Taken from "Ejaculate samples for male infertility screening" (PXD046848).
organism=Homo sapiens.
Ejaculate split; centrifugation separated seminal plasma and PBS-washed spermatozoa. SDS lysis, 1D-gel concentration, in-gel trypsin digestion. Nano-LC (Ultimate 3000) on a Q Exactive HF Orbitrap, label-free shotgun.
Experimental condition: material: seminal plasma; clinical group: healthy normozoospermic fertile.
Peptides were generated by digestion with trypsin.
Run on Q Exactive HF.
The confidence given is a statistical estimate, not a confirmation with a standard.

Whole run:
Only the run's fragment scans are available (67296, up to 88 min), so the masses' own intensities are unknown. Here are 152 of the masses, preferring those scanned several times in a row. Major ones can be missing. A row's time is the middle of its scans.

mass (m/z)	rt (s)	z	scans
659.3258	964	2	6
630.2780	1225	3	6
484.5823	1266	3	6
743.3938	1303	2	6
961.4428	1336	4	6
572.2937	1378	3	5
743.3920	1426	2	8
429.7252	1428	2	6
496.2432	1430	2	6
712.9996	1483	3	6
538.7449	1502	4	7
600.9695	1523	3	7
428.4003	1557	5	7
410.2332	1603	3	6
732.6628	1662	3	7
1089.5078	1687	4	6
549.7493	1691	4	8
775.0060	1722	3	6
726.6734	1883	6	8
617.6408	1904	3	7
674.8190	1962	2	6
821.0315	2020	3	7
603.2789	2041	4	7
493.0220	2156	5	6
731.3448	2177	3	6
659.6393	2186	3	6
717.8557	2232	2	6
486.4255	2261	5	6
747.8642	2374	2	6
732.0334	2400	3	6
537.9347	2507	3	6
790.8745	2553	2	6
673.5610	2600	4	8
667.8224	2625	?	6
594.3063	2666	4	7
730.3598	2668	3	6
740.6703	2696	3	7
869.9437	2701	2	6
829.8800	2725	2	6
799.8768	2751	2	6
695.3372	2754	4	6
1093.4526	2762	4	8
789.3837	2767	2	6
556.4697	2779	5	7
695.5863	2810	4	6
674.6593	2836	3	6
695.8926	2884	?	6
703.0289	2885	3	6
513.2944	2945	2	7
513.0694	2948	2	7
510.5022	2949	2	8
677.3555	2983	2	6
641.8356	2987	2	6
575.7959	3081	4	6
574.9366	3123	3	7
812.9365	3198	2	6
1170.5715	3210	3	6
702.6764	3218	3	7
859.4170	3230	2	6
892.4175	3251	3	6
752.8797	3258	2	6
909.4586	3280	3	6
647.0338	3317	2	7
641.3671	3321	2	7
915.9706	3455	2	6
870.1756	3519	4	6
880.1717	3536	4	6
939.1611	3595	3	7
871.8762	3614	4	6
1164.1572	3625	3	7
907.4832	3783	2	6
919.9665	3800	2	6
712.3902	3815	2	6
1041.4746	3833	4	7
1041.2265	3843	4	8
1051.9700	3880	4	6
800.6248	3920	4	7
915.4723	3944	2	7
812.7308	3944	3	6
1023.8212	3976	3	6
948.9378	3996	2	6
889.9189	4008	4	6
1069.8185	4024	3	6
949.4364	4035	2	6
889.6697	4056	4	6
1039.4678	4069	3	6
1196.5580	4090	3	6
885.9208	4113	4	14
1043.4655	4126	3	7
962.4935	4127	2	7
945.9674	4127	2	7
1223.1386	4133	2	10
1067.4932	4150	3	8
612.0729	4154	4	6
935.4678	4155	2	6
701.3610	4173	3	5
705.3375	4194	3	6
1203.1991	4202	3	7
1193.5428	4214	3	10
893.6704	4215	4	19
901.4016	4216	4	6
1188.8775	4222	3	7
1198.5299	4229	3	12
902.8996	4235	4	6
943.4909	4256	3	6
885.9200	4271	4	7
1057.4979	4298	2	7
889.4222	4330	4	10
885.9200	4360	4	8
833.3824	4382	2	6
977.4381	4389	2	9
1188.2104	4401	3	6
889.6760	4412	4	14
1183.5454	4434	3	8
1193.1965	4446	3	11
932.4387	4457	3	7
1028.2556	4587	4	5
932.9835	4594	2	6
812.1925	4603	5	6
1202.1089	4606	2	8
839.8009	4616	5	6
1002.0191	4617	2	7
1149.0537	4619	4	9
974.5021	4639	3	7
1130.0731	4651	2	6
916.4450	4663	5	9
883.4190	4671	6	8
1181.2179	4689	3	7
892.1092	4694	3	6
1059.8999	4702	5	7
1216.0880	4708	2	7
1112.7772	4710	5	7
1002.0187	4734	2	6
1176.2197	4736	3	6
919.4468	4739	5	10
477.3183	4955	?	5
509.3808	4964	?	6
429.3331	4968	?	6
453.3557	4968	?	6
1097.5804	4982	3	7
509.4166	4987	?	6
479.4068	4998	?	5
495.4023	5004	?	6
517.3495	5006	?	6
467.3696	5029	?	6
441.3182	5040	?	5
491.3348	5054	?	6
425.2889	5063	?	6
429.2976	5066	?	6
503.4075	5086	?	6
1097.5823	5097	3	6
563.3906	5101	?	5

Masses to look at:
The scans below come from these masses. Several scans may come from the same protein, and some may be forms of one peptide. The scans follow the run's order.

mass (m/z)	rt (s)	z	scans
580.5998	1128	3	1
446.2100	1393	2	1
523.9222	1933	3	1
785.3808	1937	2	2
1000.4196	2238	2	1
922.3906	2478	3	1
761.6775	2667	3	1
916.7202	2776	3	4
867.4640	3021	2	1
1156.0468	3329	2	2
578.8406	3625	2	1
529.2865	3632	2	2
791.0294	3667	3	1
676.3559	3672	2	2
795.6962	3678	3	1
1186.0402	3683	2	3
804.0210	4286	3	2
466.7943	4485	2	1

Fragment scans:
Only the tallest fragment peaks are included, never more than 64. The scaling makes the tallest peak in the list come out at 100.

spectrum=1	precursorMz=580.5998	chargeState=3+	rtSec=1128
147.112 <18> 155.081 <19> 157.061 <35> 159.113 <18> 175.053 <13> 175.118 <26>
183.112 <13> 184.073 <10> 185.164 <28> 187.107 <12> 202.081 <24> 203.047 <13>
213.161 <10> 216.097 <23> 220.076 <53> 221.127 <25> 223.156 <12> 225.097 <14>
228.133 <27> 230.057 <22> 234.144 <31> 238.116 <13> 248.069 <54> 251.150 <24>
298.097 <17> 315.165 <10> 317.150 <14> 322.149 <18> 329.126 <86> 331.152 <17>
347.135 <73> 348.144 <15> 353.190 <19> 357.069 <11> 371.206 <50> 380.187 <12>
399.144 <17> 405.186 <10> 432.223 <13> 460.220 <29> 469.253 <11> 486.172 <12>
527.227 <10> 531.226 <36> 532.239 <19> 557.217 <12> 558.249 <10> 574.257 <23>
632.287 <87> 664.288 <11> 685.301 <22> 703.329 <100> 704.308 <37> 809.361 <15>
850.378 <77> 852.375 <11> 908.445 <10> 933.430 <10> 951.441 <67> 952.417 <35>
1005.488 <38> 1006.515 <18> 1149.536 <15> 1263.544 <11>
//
Peptide candidates:
1. C[+57.0215]SVINSQTFATC[+57.0215]HSK 99%
From: Mucin-6 (MUC6, Q6W4X9)
Assigned peaks: y1 147.112 | y2 234.144 | y3 371.206 | y4 531.226 | y5 632.287 | y6 703.329 | y7 850.378 | y8 951.441 | b2 248.069 | b3 347.135 | b4 460.220 | b5 574.257 | y3-H2O 353.190 | y6-H2O 685.301 | y8-H2O 933.430 | y11-NH3 1263.544 | b2-H2O 230.057 | b3-H2O 329.126 | a2 220.076 | a4 432.223 | internal-SV-CO 159.113 | internal-VI-CO 185.164 | internal-SV 187.107 | internal-NS 202.081 | internal-VI 213.161 | internal-SQ 216.097 | internal-HS 225.097 | internal-IN 228.133 | internal-C[+57.0215]H 298.097 | internal-INS 315.165 | internal-TC[+57.0215]H 399.144 | internal-TC[+57.0215]HS 486.172

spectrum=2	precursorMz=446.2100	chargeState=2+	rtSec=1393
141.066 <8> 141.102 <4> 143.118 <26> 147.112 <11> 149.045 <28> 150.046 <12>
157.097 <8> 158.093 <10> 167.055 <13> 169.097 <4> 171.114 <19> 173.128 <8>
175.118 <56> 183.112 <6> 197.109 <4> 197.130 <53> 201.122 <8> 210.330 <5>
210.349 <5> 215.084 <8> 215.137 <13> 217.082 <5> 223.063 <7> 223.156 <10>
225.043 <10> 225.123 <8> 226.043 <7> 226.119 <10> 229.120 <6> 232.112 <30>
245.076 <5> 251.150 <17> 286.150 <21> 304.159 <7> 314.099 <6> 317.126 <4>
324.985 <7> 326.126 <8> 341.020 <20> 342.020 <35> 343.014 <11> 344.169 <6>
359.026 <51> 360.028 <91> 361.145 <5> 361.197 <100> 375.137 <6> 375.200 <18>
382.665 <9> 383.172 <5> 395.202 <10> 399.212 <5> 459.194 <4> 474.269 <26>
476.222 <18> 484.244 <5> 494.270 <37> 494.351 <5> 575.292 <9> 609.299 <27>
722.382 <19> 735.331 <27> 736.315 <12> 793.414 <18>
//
Peptide candidates:
1. GVC[+57.0215]VDWR 99%
From: Mucin-6 (MUC6, Q6W4X9) (or a close relative)
Assigned peaks: y1 175.118 | y2 361.197 | y3 476.222 | y4 575.292 | b2 157.097 | b3 317.126 | y1-NH3 158.093 | y2-NH3 344.169 | y3-NH3 459.194

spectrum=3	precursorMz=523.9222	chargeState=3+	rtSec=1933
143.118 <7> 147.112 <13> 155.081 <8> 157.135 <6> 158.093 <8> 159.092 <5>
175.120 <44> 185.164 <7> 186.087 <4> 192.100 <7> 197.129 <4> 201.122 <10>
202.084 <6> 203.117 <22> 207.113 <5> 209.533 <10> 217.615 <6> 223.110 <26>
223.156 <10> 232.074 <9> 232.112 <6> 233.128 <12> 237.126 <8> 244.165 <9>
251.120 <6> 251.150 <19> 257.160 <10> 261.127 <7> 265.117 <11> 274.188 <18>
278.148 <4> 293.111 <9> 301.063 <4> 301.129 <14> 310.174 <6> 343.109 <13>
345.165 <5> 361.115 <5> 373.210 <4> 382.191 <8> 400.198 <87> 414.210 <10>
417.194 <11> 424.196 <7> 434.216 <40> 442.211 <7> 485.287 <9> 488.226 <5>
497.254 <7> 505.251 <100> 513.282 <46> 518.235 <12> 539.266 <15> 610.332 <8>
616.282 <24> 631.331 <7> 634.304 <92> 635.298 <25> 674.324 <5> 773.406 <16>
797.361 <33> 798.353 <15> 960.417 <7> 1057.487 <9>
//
Peptide candidates:
1. VYHLPYYEAC[+57.0215]VR 99%
From: Mucin-6 (MUC6, Q6W4X9)
Assigned peaks: y1 175.120 | y2 274.188 | y3 434.216 | y3++ 217.615 | y4 505.251 | y5 634.304 | y6 797.361 | y7 960.417 | y8 1057.487 | b3 400.198 | b4 513.282 | b5 610.332 | b6 773.406 | y1-NH3 158.093 | y2-NH3 257.160 | y3-NH3 417.194 | y4-NH3 488.226 | y5-H2O 616.282 | b3-H2O 382.191 | a4 485.287 | internal-HL-CO 223.156 | internal-AC[+57.0215] 232.074 | internal-HL 251.150 | internal-YE-CO 265.117 | internal-YE 293.111 | internal-YH 301.129 | internal-EAC[+57.0215]-H2O 343.109 | internal-EAC[+57.0215] 361.115 | internal-YHL 414.210

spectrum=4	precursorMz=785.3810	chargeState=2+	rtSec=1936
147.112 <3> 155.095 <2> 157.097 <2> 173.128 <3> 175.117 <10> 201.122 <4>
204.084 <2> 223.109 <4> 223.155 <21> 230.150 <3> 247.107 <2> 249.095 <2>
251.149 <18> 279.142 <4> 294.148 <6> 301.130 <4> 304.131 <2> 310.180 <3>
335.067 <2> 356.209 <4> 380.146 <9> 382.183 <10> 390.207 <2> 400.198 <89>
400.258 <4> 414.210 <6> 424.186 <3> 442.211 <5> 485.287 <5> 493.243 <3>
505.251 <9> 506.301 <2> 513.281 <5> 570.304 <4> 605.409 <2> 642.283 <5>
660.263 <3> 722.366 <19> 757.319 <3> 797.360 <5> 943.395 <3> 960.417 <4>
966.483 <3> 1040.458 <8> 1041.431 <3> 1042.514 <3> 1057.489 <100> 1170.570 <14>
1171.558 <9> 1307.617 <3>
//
The same neutral mass as scan 3, at another charge and at about the same time. Recurring here: scan 3's b3, b4, y1, y4, y6, y7 and y8.
Peptide candidates:
1. VYHLPYYEAC[+57.0215]VR 99%
From: Mucin-6 (MUC6, Q6W4X9)
Assigned peaks: y1 175.117 | y4 505.251 | y6 797.360 | y7 960.417 | y8 1057.489 | y9 1170.570 | y10 1307.617 | b3 400.198 | b4 513.281 | y7-NH3 943.395 | y8-NH3 1040.458 | b3-H2O 382.183 | a4 485.287 | internal-HL-CO 223.155 | internal-HL 251.149 | internal-YH 301.130 | internal-YHL 414.210 | internal-PYY 424.186

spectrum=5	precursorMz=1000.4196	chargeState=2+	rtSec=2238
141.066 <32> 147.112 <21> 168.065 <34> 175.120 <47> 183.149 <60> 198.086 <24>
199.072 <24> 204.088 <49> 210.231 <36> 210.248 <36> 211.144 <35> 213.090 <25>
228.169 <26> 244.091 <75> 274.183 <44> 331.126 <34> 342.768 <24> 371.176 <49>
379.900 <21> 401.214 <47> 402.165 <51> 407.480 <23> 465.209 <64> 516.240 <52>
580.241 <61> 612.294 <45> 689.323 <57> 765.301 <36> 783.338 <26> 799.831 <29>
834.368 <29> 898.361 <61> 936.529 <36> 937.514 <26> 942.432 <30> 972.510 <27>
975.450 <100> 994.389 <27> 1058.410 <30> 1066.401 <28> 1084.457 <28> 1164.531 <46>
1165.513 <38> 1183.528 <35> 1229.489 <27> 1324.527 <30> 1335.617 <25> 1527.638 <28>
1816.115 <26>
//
Peptide candidates:
1. ASQDPLC[+57.0215]GLC[+57.0215]GNFN[+0.9840]GNM[+15.9949]K 90%
From: Mucin-6 (MUC6, Q6W4X9)
Assigned peaks: y1 147.112 | y4 465.209 | y5 580.241 | y8 898.361 | y9 1058.410 | y14++ 799.831 | b4 402.165 | b6 612.294 | b9 942.432 | y4-CH4SO 401.214 | y5-CH4SO 516.240 | y8-CH4SO 834.368 | b2-H2O 141.066 | b10-H2O 1084.457 | internal-SQD 331.126 | internal-PLC[+57.0215] 371.176

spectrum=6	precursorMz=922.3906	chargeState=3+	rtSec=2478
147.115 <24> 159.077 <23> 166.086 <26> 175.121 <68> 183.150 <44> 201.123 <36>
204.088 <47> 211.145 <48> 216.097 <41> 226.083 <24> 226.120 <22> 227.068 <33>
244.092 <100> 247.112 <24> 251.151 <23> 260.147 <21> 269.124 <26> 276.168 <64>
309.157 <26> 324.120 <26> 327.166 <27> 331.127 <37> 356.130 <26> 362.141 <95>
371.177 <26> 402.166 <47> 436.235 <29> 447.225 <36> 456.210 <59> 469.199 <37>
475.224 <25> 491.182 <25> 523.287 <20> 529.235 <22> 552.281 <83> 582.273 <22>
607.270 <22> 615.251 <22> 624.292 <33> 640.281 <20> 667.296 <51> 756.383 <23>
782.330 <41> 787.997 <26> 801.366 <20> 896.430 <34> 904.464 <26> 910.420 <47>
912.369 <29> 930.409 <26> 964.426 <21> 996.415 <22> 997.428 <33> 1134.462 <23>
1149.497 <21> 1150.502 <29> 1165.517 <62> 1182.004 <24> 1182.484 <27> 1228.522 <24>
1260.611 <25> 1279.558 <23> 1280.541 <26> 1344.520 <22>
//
Peptide candidates:
1. ASQDPLC[+57.0215]GLC[+57.0215]GNFN[+0.9840]GNM[+15.9949]KDDFETR as its M+2 isotope 70%
2. ASQDPLC[+57.0215]GLC[+57.0215]GN[+0.9840]FNGNM[+15.9949]KDDFETR as its M+2 isotope 15%
3. none of these 15%
From: Mucin-6 (MUC6, Q6W4X9)
Assigned peaks (best match): y1 175.121 | y2 276.168 | y4 552.281 | y5 667.296 | y6 782.330 | y7 910.420 | y8++ 529.235 | y10 1228.522 | y17++ 996.415 | b2 159.077 | b4 402.166 | y11-CH4SO 1279.558 | b3-H2O 269.124 | internal-SQD 331.127 | internal-PLC[+57.0215] 371.177

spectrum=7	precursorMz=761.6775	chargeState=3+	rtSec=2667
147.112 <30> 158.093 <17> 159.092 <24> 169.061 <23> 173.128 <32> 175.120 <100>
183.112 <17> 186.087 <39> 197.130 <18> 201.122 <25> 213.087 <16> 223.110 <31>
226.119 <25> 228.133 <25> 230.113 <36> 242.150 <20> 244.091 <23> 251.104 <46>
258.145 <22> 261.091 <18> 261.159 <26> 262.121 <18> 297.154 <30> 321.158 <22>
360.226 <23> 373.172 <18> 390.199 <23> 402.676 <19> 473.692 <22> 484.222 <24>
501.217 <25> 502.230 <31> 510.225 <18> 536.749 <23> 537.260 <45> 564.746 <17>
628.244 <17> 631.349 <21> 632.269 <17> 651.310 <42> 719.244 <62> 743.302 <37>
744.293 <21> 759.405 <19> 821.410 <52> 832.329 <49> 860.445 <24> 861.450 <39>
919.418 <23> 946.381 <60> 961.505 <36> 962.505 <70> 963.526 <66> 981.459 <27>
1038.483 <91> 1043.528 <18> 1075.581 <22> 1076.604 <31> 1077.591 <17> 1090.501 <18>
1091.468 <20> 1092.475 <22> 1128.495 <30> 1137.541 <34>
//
Peptide candidates:
1. VPDSC[+57.0215]C[+57.0215]INVTVGC[+57.0215]GINFNEK 99%
From: CD63 antigen (CD63, P08962)
Assigned peaks: y1 147.112 | y3 390.199 | y4 537.260 | y5 651.310 | y7 821.410 | y8 981.459 | y9 1038.483 | y10 1137.541 | y19++ 1092.475 | b2 197.130 | b6 719.244 | b7 832.329 | b8 946.381 | y2-H2O 258.145 | y3-NH3 373.172 | b10-H2O 1128.495

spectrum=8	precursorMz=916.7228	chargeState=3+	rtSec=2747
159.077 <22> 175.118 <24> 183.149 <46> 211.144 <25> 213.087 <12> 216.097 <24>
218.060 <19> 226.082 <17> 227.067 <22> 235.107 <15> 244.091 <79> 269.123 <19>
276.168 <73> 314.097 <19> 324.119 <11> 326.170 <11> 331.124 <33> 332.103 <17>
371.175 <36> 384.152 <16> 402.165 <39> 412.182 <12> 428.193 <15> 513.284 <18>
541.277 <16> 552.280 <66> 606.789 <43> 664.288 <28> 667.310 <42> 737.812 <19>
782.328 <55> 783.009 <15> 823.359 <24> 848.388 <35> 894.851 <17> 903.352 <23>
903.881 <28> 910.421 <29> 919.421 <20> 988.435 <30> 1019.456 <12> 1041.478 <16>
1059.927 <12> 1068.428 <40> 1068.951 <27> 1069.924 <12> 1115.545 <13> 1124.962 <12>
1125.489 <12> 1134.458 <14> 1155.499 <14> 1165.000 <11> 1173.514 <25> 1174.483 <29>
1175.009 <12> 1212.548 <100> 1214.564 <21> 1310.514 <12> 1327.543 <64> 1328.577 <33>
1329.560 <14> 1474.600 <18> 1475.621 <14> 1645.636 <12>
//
Peptide candidates:
1. ASQDPLC[+57.0215]GLC[+57.0215]GNFN[+0.9840]GNMKDDFETR as its M+1 isotope 90%
From: Mucin-6 (MUC6, Q6W4X9)
Assigned peaks: y1 175.118 | y2 276.168 | y4 552.280 | y5 667.310 | y6 782.328 | y7 910.421 | y8 1041.478 | y9 1155.499 | y10 1212.548 | y11 1327.543 | y11++ 664.288 | y12 1474.600 | y12++ 737.812 | y14++ 823.359 | y15++ 903.352 | y17++ 988.435 | y18++ 1068.428 | y19++ 1124.962 | y20++ 1173.514 | b2 159.077 | b4 402.165 | y11-NH3 1310.514 | y15-NH3++ 894.851 | y18-NH3++ 1059.927 | y20-NH3++ 1165.000 | y23-H2O++ 1329.560 | b3-H2O 269.123 | b4-H2O 384.152 | internal-PL-CO 183.149 | internal-PL 211.144 | internal-DP 213.087 | internal-SQ 216.097 | internal-C[+57.0215]G 218.060 | internal-QD 244.091 | internal-DPL 326.170 | internal-SQD 331.124 | internal-C[+57.0215]GN 332.103 | internal-PLC[+57.0215] 371.175

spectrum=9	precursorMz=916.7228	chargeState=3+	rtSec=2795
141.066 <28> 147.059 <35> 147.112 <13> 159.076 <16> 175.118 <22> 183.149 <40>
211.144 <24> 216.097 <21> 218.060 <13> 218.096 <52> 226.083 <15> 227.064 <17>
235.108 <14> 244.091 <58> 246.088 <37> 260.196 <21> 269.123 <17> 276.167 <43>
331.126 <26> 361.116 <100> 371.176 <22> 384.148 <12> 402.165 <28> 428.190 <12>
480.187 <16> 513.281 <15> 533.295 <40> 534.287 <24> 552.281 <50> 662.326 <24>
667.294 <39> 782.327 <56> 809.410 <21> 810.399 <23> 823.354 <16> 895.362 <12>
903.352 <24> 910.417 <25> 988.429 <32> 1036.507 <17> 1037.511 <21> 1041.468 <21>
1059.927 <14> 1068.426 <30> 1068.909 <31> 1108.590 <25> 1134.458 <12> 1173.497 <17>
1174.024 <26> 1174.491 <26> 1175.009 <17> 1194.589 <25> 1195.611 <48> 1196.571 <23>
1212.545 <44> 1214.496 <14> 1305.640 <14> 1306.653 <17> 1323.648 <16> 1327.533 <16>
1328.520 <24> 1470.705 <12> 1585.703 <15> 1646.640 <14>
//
Peptide candidates:
1. ASQDPLC[+57.0215]GLC[+57.0215]GNFN[+0.9840]GNMKDDFETR as its M+1 isotope 80%
2. ASQDPLC[+57.0215]GLC[+57.0215]GN[+0.9840]FNGNMKDDFETR as its M+1 isotope 10%
From: Mucin-6 (MUC6, Q6W4X9)
Assigned peaks (best match): y1 175.118 | y2 276.167 | y4 552.281 | y5 667.294 | y6 782.327 | y7 910.417 | y8 1041.468 | y10 1212.545 | y11 1327.533 | y14++ 823.354 | y15++ 903.352 | y17++ 988.429 | y18++ 1068.426 | y20++ 1173.497 | b2 159.076 | b4 402.165 | y18-NH3++ 1059.927 | b2-H2O 141.066 | b3-H2O 269.123 | b4-H2O 384.148 | internal-SQD 331.126 | internal-PLC[+57.0215] 371.176

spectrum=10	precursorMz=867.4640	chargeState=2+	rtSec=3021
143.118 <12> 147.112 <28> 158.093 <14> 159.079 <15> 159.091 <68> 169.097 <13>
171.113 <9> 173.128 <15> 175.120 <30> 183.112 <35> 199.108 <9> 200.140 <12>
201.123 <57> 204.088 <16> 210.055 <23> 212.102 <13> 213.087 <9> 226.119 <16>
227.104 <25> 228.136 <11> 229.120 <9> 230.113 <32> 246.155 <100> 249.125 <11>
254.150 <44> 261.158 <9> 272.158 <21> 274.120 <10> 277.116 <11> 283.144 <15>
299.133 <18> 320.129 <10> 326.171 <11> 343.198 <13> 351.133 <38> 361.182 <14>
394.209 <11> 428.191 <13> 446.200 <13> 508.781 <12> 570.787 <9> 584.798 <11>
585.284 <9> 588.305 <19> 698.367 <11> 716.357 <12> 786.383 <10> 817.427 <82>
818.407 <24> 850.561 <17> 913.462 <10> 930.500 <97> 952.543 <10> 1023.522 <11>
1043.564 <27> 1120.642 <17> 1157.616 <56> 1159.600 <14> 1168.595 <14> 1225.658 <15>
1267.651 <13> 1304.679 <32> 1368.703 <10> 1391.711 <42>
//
Peptide candidates:
1. ISAASFNIITQQVDAR 99%
From: Mucin-6 (MUC6, Q6W4X9)
Assigned peaks: y1 175.120 | y2 246.155 | y3 361.182 | y5 588.305 | y6 716.357 | y7 817.427 | y8 930.500 | y9 1043.564 | y10 1157.616 | y11 1304.679 | y12 1391.711 | b2 201.123 | b3 272.158 | b4 343.198 | y1-NH3 158.093 | y6-H2O 698.367 | y8-NH3 913.462 | b2-H2O 183.112 | b3-H2O 254.150 | a2 173.128 | internal-TQ-H2O 212.102 | internal-TQ 230.113

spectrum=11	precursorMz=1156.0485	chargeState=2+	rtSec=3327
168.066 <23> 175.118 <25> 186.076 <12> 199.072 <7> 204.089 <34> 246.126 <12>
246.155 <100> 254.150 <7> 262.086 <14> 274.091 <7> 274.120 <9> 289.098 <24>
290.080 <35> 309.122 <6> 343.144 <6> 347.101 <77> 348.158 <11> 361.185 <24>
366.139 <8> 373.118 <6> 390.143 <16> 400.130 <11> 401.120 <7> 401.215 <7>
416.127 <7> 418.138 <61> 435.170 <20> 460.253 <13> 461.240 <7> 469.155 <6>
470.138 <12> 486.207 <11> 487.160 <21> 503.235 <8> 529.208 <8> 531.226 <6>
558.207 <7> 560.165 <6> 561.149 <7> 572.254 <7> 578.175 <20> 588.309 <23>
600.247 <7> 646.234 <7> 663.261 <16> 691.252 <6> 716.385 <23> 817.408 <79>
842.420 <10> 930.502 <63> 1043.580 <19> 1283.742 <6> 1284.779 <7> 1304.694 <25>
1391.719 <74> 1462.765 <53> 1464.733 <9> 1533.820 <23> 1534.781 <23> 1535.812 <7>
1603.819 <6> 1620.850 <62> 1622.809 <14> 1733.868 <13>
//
Against scan 10, this peptide measures about 577.17 Da heavier. Recurring here: that scan's y2, y3, y5, y7, y8, y9, y11 and y12.
Peptide candidates:
1. C[+57.0215]EGAC[+57.0215]ISAASFNIITQQVDAR 99%
From: Mucin-6 (MUC6, Q6W4X9)
Assigned peaks: y1 175.118 | y2 246.155 | y3 361.185 | y4 460.253 | y5 588.309 | y7 817.408 | y8 930.502 | y9 1043.580 | y11 1304.694 | y12 1391.719 | y13 1462.765 | y14 1533.820 | y15 1620.850 | b2 290.080 | b3 347.101 | b4 418.138 | b5 578.175 | b6 691.252 | y15-NH3 1603.819 | b4-H2O 400.130 | b5-H2O 560.165 | a2 262.086 | a4 390.143 | a6 663.261 | internal-C[+57.0215]I-CO 246.126 | internal-C[+57.0215]I 274.120 | internal-GAC[+57.0215] 289.098

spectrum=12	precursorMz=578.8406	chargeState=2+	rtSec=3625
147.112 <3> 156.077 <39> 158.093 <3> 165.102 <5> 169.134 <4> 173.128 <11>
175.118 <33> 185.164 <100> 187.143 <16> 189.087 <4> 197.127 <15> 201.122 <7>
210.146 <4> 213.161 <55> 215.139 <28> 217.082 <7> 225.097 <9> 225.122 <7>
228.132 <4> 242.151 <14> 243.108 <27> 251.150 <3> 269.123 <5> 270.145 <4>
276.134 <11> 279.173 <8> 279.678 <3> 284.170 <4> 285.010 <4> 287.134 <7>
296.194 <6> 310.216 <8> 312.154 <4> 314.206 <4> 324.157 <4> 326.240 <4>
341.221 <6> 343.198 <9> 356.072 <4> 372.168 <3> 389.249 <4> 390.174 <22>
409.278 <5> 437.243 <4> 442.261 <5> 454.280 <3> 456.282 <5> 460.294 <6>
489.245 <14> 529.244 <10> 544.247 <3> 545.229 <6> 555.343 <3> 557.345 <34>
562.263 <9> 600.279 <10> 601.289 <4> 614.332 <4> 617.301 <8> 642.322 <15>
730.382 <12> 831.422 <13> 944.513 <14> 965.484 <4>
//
Peptide candidates:
1. LVLTLQVFSH 99%
From: Mucin-6 (MUC6, Q6W4X9)
Assigned peaks: y1 156.077 | y2 243.108 | y3 390.174 | y4 489.245 | y5 617.301 | y6 730.382 | y7 831.422 | y8 944.513 | b2 213.161 | b3 326.240 | y2-H2O 225.097 | y3-H2O 372.168 | y5-NH3 600.279 | b4-H2O 409.278 | a2 185.164 | internal-LT-CO 187.143 | internal-LT-H2O 197.127 | internal-LT 215.139 | internal-QV 228.132 | internal-VLT-H2O 296.194 | internal-VLT 314.206 | internal-TLQ 343.198 | internal-TLQV 442.261 | internal-LTLQ 456.282

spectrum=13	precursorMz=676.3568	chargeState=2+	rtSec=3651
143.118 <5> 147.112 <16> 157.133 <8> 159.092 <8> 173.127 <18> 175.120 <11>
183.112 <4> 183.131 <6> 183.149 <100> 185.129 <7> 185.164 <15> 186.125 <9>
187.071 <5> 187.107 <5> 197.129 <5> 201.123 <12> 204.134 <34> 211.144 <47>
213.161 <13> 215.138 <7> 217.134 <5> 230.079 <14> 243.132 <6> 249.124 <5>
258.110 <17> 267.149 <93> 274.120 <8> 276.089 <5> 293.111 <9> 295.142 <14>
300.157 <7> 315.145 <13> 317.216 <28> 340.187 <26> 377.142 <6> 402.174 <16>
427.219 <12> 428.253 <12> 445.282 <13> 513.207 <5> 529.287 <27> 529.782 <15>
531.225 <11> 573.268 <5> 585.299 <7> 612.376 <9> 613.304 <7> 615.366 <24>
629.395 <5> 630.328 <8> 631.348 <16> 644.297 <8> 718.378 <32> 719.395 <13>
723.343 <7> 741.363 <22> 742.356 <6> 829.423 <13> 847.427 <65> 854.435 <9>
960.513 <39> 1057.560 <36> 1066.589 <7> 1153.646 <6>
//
Peptide candidates:
1. FFPLESWQIGK 99%
From: D-dopachrome decarboxylase (DDT, P30046)
Assigned peaks: y1 147.112 | y2 204.134 | y3 317.216 | y4 445.282 | y5 631.348 | y6 718.378 | y7 847.427 | y8 960.513 | y9 1057.560 | y9++ 529.287 | b2 295.142 | y2-H2O 186.125 | y2-NH3 187.107 | y4-NH3 428.253 | y7-H2O 829.423 | a2 267.149 | internal-PL-CO 183.149 | internal-PL 211.144 | internal-LE-CO 215.138 | internal-LE 243.132 | internal-SW 274.120 | internal-WQ 315.145 | internal-PLE 340.187 | internal-SWQ 402.174 | internal-PLES 427.219 | W immonium 159.092

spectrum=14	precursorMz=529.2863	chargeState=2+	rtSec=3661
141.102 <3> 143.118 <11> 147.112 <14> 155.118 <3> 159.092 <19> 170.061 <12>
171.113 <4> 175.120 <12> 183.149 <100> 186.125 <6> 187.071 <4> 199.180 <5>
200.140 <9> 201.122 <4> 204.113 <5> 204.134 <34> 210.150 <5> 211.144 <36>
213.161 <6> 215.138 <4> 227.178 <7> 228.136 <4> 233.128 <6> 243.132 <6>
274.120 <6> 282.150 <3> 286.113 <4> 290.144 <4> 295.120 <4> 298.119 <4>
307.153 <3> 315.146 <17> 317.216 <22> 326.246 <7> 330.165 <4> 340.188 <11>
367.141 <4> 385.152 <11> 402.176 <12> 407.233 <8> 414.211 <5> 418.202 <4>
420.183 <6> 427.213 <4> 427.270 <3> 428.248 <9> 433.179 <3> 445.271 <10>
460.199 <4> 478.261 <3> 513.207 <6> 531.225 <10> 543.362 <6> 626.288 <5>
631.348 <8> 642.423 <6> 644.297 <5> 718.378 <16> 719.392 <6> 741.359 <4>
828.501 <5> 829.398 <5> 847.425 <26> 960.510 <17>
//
Relative to scan 13, the neutral mass is about 294.14 Da lighter. Shared peaks include scan 13's y1, y2, y3, y4, y5, y6, y7 and y8.
Peptide candidates:
1. PLESWQIGK 99%
From: D-dopachrome decarboxylase (DDT, P30046)
Assigned peaks: y1 147.112 | y2 204.134 | y3 317.216 | y4 445.271 | y5 631.348 | y6 718.378 | y7 847.425 | y8 960.510 | b2 211.144 | b3 340.188 | b4 427.213 | b6 741.359 | y4-NH3 428.248 | a2 183.149 | internal-IG-CO 143.118 | internal-IG 171.113 | internal-LE-CO 215.138 | internal-LE 243.132 | internal-WQ 315.146 | internal-LES 330.165 | internal-SWQ 402.176 | W immonium 159.092

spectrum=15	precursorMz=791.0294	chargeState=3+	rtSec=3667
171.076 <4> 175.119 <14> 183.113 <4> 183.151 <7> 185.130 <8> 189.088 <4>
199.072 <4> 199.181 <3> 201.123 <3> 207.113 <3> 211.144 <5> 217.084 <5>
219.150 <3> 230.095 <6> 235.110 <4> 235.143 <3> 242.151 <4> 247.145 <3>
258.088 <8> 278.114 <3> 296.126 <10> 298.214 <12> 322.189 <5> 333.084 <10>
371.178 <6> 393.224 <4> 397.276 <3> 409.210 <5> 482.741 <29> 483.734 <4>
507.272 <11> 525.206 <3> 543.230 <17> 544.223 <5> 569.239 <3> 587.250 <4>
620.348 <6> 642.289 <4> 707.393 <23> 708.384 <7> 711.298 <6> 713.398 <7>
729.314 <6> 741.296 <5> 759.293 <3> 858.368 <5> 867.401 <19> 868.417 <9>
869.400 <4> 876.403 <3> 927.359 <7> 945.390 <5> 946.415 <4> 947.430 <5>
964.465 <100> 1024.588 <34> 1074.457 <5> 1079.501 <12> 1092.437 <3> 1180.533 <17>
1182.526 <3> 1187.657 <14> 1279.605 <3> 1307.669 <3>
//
Peptide candidates:
1. ESPLC[+57.0215]GDVSFVTDPC[+57.0215]SLNAFR 99%
From: Mucin-6 (MUC6, Q6W4X9)
Assigned peaks: y1 175.119 | y2 322.189 | y3 393.224 | y4 507.272 | y5 620.348 | y6 707.393 | y7 867.401 | y8 964.465 | y8++ 482.741 | y9 1079.501 | y10 1180.533 | y11 1279.605 | b2 217.084 | b5 587.250 | b7 759.293 | b8 858.368 | b9 945.390 | y8-NH3 947.430 | b2-H2O 199.072 | b3-H2O 296.126 | b4-H2O 409.210 | b5-H2O 569.239 | b7-H2O 741.296 | b10-H2O 1074.457 | a2 189.088 | internal-VT-H2O 183.113 | internal-PL-CO 183.151 | internal-VT 201.123 | internal-SF-CO 207.113 | internal-PL 211.144 | internal-FV-CO 219.150 | internal-SF 235.110 | internal-FV 247.145 | internal-C[+57.0215]GD 333.084 | internal-PLC[+57.0215] 371.178 | internal-PLC[+57.0215]GDV 642.289

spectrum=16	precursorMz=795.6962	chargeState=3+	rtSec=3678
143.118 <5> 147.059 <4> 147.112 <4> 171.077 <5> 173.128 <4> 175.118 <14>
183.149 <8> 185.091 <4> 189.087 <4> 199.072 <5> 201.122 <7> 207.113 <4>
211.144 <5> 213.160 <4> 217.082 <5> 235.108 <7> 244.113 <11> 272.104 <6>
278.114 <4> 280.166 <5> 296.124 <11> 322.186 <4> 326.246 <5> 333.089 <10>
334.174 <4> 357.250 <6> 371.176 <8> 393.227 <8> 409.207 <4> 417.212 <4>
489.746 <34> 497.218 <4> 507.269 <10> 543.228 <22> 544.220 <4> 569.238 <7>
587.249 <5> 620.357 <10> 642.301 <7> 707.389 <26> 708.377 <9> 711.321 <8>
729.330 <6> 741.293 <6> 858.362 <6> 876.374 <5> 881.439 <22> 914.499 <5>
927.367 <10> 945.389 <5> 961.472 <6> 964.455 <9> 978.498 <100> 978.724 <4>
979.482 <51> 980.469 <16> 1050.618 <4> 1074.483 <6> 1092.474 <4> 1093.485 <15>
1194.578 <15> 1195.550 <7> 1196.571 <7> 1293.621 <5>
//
Against scan 15, this peptide measures about 14.00 Da heavier. The peaks in common include that scan's b8, b9, y1, y2, y3, y4, y5 and y6. Shifted by that mass, divided by the ion's charge: scan 15's y8++ to 489.746, y11 to 1293.621.
Peptide candidates:
1. ESPLC[+57.0215]GDVSFVTDPC[+71.0371]SLNAFR 90%
From: Mucin-6 (MUC6, Q6W4X9)
Assigned peaks: y1 175.118 | y2 322.186 | y3 393.227 | y4 507.269 | y5 620.357 | y6 707.389 | y7 881.439 | y8 978.498 | y8++ 489.746 | y10 1194.578 | y11 1293.621 | b2 217.082 | b5 587.249 | b8 858.362 | b9 945.389 | b10 1092.474 | y8-NH3 961.472 | b2-H2O 199.072 | b3-H2O 296.124 | b4-H2O 409.207 | b5-H2O 569.238 | b7-H2O 741.293 | a2 189.087 | internal-VT-CO 173.128 | internal-PL-CO 183.149 | internal-SP 185.091 | internal-VT 201.122 | internal-SF-CO 207.113 | internal-PL 211.144 | internal-SF 235.108 | internal-C[+57.0215]GD 333.089 | internal-PLC[+57.0215] 371.176 | internal-PLC[+57.0215]GD 543.228

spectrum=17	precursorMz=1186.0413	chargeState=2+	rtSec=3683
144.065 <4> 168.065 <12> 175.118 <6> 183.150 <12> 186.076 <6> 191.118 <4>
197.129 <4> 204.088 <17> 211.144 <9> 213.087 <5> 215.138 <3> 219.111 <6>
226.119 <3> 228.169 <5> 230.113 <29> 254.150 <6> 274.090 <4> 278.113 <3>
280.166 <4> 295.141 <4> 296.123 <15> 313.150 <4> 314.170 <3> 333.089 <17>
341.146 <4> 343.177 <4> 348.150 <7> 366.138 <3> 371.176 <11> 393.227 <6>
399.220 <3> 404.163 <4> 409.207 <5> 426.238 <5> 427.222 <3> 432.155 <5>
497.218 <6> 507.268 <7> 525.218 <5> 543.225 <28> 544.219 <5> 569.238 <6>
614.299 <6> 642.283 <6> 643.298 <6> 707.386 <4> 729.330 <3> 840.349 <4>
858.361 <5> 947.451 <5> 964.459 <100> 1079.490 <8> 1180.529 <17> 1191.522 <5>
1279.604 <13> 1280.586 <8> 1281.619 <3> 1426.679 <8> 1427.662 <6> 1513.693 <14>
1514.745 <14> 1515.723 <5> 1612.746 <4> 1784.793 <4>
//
The same neutral mass as scan 15, in a different charge state and at about the same time. Recurring here: that scan's y1, y3, y4, y6, y8, y9, y10 and y11.
Peptide candidates:
1. ESPLC[+57.0215]GDVSFVTDPC[+57.0215]SLNAFR 99%
From: Mucin-6 (MUC6, Q6W4X9)
Assigned peaks: y1 175.118 | y3 393.227 | y4 507.268 | y6 707.386 | y8 964.459 | y9 1079.490 | y10 1180.529 | y11 1279.604 | y12 1426.679 | y13 1513.693 | y14 1612.746 | y16 1784.793 | b4 427.222 | b8 858.361 | b11 1191.522 | y8-NH3 947.451 | b3-H2O 296.123 | b4-H2O 409.207 | b5-H2O 569.238 | b8-H2O 840.349 | a4 399.220 | internal-PL-CO 183.150 | internal-AF-CO 191.118 | internal-PL 211.144 | internal-DP 213.087 | internal-AF 219.111 | internal-PLC[+57.0215] 371.176 | internal-C[+57.0215]GDV 432.155

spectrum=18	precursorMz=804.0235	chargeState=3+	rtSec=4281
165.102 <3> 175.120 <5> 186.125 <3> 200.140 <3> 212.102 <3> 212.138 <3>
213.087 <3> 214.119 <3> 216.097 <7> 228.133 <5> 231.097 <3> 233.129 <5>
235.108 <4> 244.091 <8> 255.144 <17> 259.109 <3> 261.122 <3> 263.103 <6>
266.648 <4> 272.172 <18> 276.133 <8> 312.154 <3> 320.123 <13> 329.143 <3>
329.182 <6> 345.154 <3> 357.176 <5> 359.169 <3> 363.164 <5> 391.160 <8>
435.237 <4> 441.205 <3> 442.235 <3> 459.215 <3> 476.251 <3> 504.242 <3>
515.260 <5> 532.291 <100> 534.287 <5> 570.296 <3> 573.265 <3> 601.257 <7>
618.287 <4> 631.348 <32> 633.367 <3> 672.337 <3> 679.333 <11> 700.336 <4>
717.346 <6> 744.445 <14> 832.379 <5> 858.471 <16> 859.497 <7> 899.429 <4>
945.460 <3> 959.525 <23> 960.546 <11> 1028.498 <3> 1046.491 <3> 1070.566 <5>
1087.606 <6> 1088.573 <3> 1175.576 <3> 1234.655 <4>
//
Peptide candidates:
1. NEC[+57.0215]LWTDMLSNFGYPGYQSK 60%
2. none of these 40%
From: Metalloproteinase inhibitor 3 (TIMP3, P35625), if the peptide is right
Assigned peaks: y6 679.333 | y8 899.429 | y9 1046.491 | b2 244.091 | y8-H2O++ 441.205 | y9-H2O 1028.498 | a2 216.097
Probable co-eluting peptide: FDGALNVDLTEFQTNLVPYPR, charge 3, m/z 803.74; its peaks: y1 175.120 | b2 263.103 | y2 272.172 | b3 320.123 | b4 391.160 | y3 435.237 | b5 504.242 | y4 532.291 | b6 618.287 | y6 744.445 | b8 832.379 | y8 959.525 | y10 1234.655

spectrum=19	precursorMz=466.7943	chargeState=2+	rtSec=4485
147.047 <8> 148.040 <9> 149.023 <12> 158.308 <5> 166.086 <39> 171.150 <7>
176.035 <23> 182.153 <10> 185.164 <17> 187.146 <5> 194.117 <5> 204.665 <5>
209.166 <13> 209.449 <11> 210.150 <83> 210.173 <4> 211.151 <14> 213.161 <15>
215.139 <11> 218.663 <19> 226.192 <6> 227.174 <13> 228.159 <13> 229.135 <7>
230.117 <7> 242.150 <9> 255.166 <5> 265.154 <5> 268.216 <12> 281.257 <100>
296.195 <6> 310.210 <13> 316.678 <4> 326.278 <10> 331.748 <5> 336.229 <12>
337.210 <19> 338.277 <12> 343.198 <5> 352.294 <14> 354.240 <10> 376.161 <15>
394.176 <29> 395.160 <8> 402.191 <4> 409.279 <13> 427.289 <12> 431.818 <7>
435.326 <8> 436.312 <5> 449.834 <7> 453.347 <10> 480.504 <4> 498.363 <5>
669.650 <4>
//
Compared with scan 12, the neutral mass is about 224.09 Da lighter. Recurring here: that scan's b2. Moved by the same mass: that scan's y3 to 166.086 (y1 here), y4 to 265.154 (y2 here).
Peptide candidates:
1. LVLTLQVF 60%
2. none of these 40%
From: Mucin-6 (MUC6, Q6W4X9), if the peptide is right
Assigned peaks: y1 166.086 | y2 265.154 | b2 213.161 | b4 427.289 | b4-H2O 409.279 | a2 185.164

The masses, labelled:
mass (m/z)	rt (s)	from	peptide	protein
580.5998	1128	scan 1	C[+57.0215]SVINSQTFATC[+57.0215]HSK	MUC6
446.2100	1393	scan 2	GVC[+57.0215]VDWR	MUC6 (or a close relative)
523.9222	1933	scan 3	VYHLPYYEAC[+57.0215]VR	MUC6
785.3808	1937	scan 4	VYHLPYYEAC[+57.0215]VR	MUC6
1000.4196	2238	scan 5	ASQDPLC[+57.0215]GLC[+57.0215]GNFN[+0.9840]GNM[+15.9949]K	MUC6
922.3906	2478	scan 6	ASQDPLC[+57.0215]GLC[+57.0215]GNFN[+0.9840]GNM[+15.9949]KDDFETR as its M+2 isotope (uncertain)	MUC6
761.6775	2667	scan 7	VPDSC[+57.0215]C[+57.0215]INVTVGC[+57.0215]GINFNEK	CD63
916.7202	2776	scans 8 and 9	ASQDPLC[+57.0215]GLC[+57.0215]GNFN[+0.9840]GNMKDDFETR as its M+1 isotope	MUC6
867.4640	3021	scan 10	ISAASFNIITQQVDAR	MUC6
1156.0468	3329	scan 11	C[+57.0215]EGAC[+57.0215]ISAASFNIITQQVDAR	MUC6
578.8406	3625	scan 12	LVLTLQVFSH	MUC6
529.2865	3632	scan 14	PLESWQIGK	DDT
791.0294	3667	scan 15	ESPLC[+57.0215]GDVSFVTDPC[+57.0215]SLNAFR	MUC6
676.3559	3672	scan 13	FFPLESWQIGK	DDT
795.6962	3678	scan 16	ESPLC[+57.0215]GDVSFVTDPC[+71.0371]SLNAFR	MUC6
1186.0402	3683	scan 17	ESPLC[+57.0215]GDVSFVTDPC[+57.0215]SLNAFR	MUC6
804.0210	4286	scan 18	NEC[+57.0215]LWTDMLSNFGYPGYQSK (uncertain)	TIMP3, if the peptide is right
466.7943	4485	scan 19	LVLTLQVF (uncertain)	MUC6, if the peptide is right

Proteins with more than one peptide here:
- Scans 1, 2, 3, 4, 5, 6, 8, 9, 10, 11, 12, 15, 16 and 17: 9 peptides of Mucin-6 (MUC6, Q6W4X9). These scans cover residues 993-1016, 1033-1053, 1061-1087, 1116-1122, 2372-2392 and 2420-2429 of its 2439 residues. 1 of the peptides could also come from a close relative. Scan 19 may belong here too.
- Scans 13 and 14: 2 peptides of D-dopachrome decarboxylase (DDT, P30046). These scans cover residues 100-110 of its 118 residues.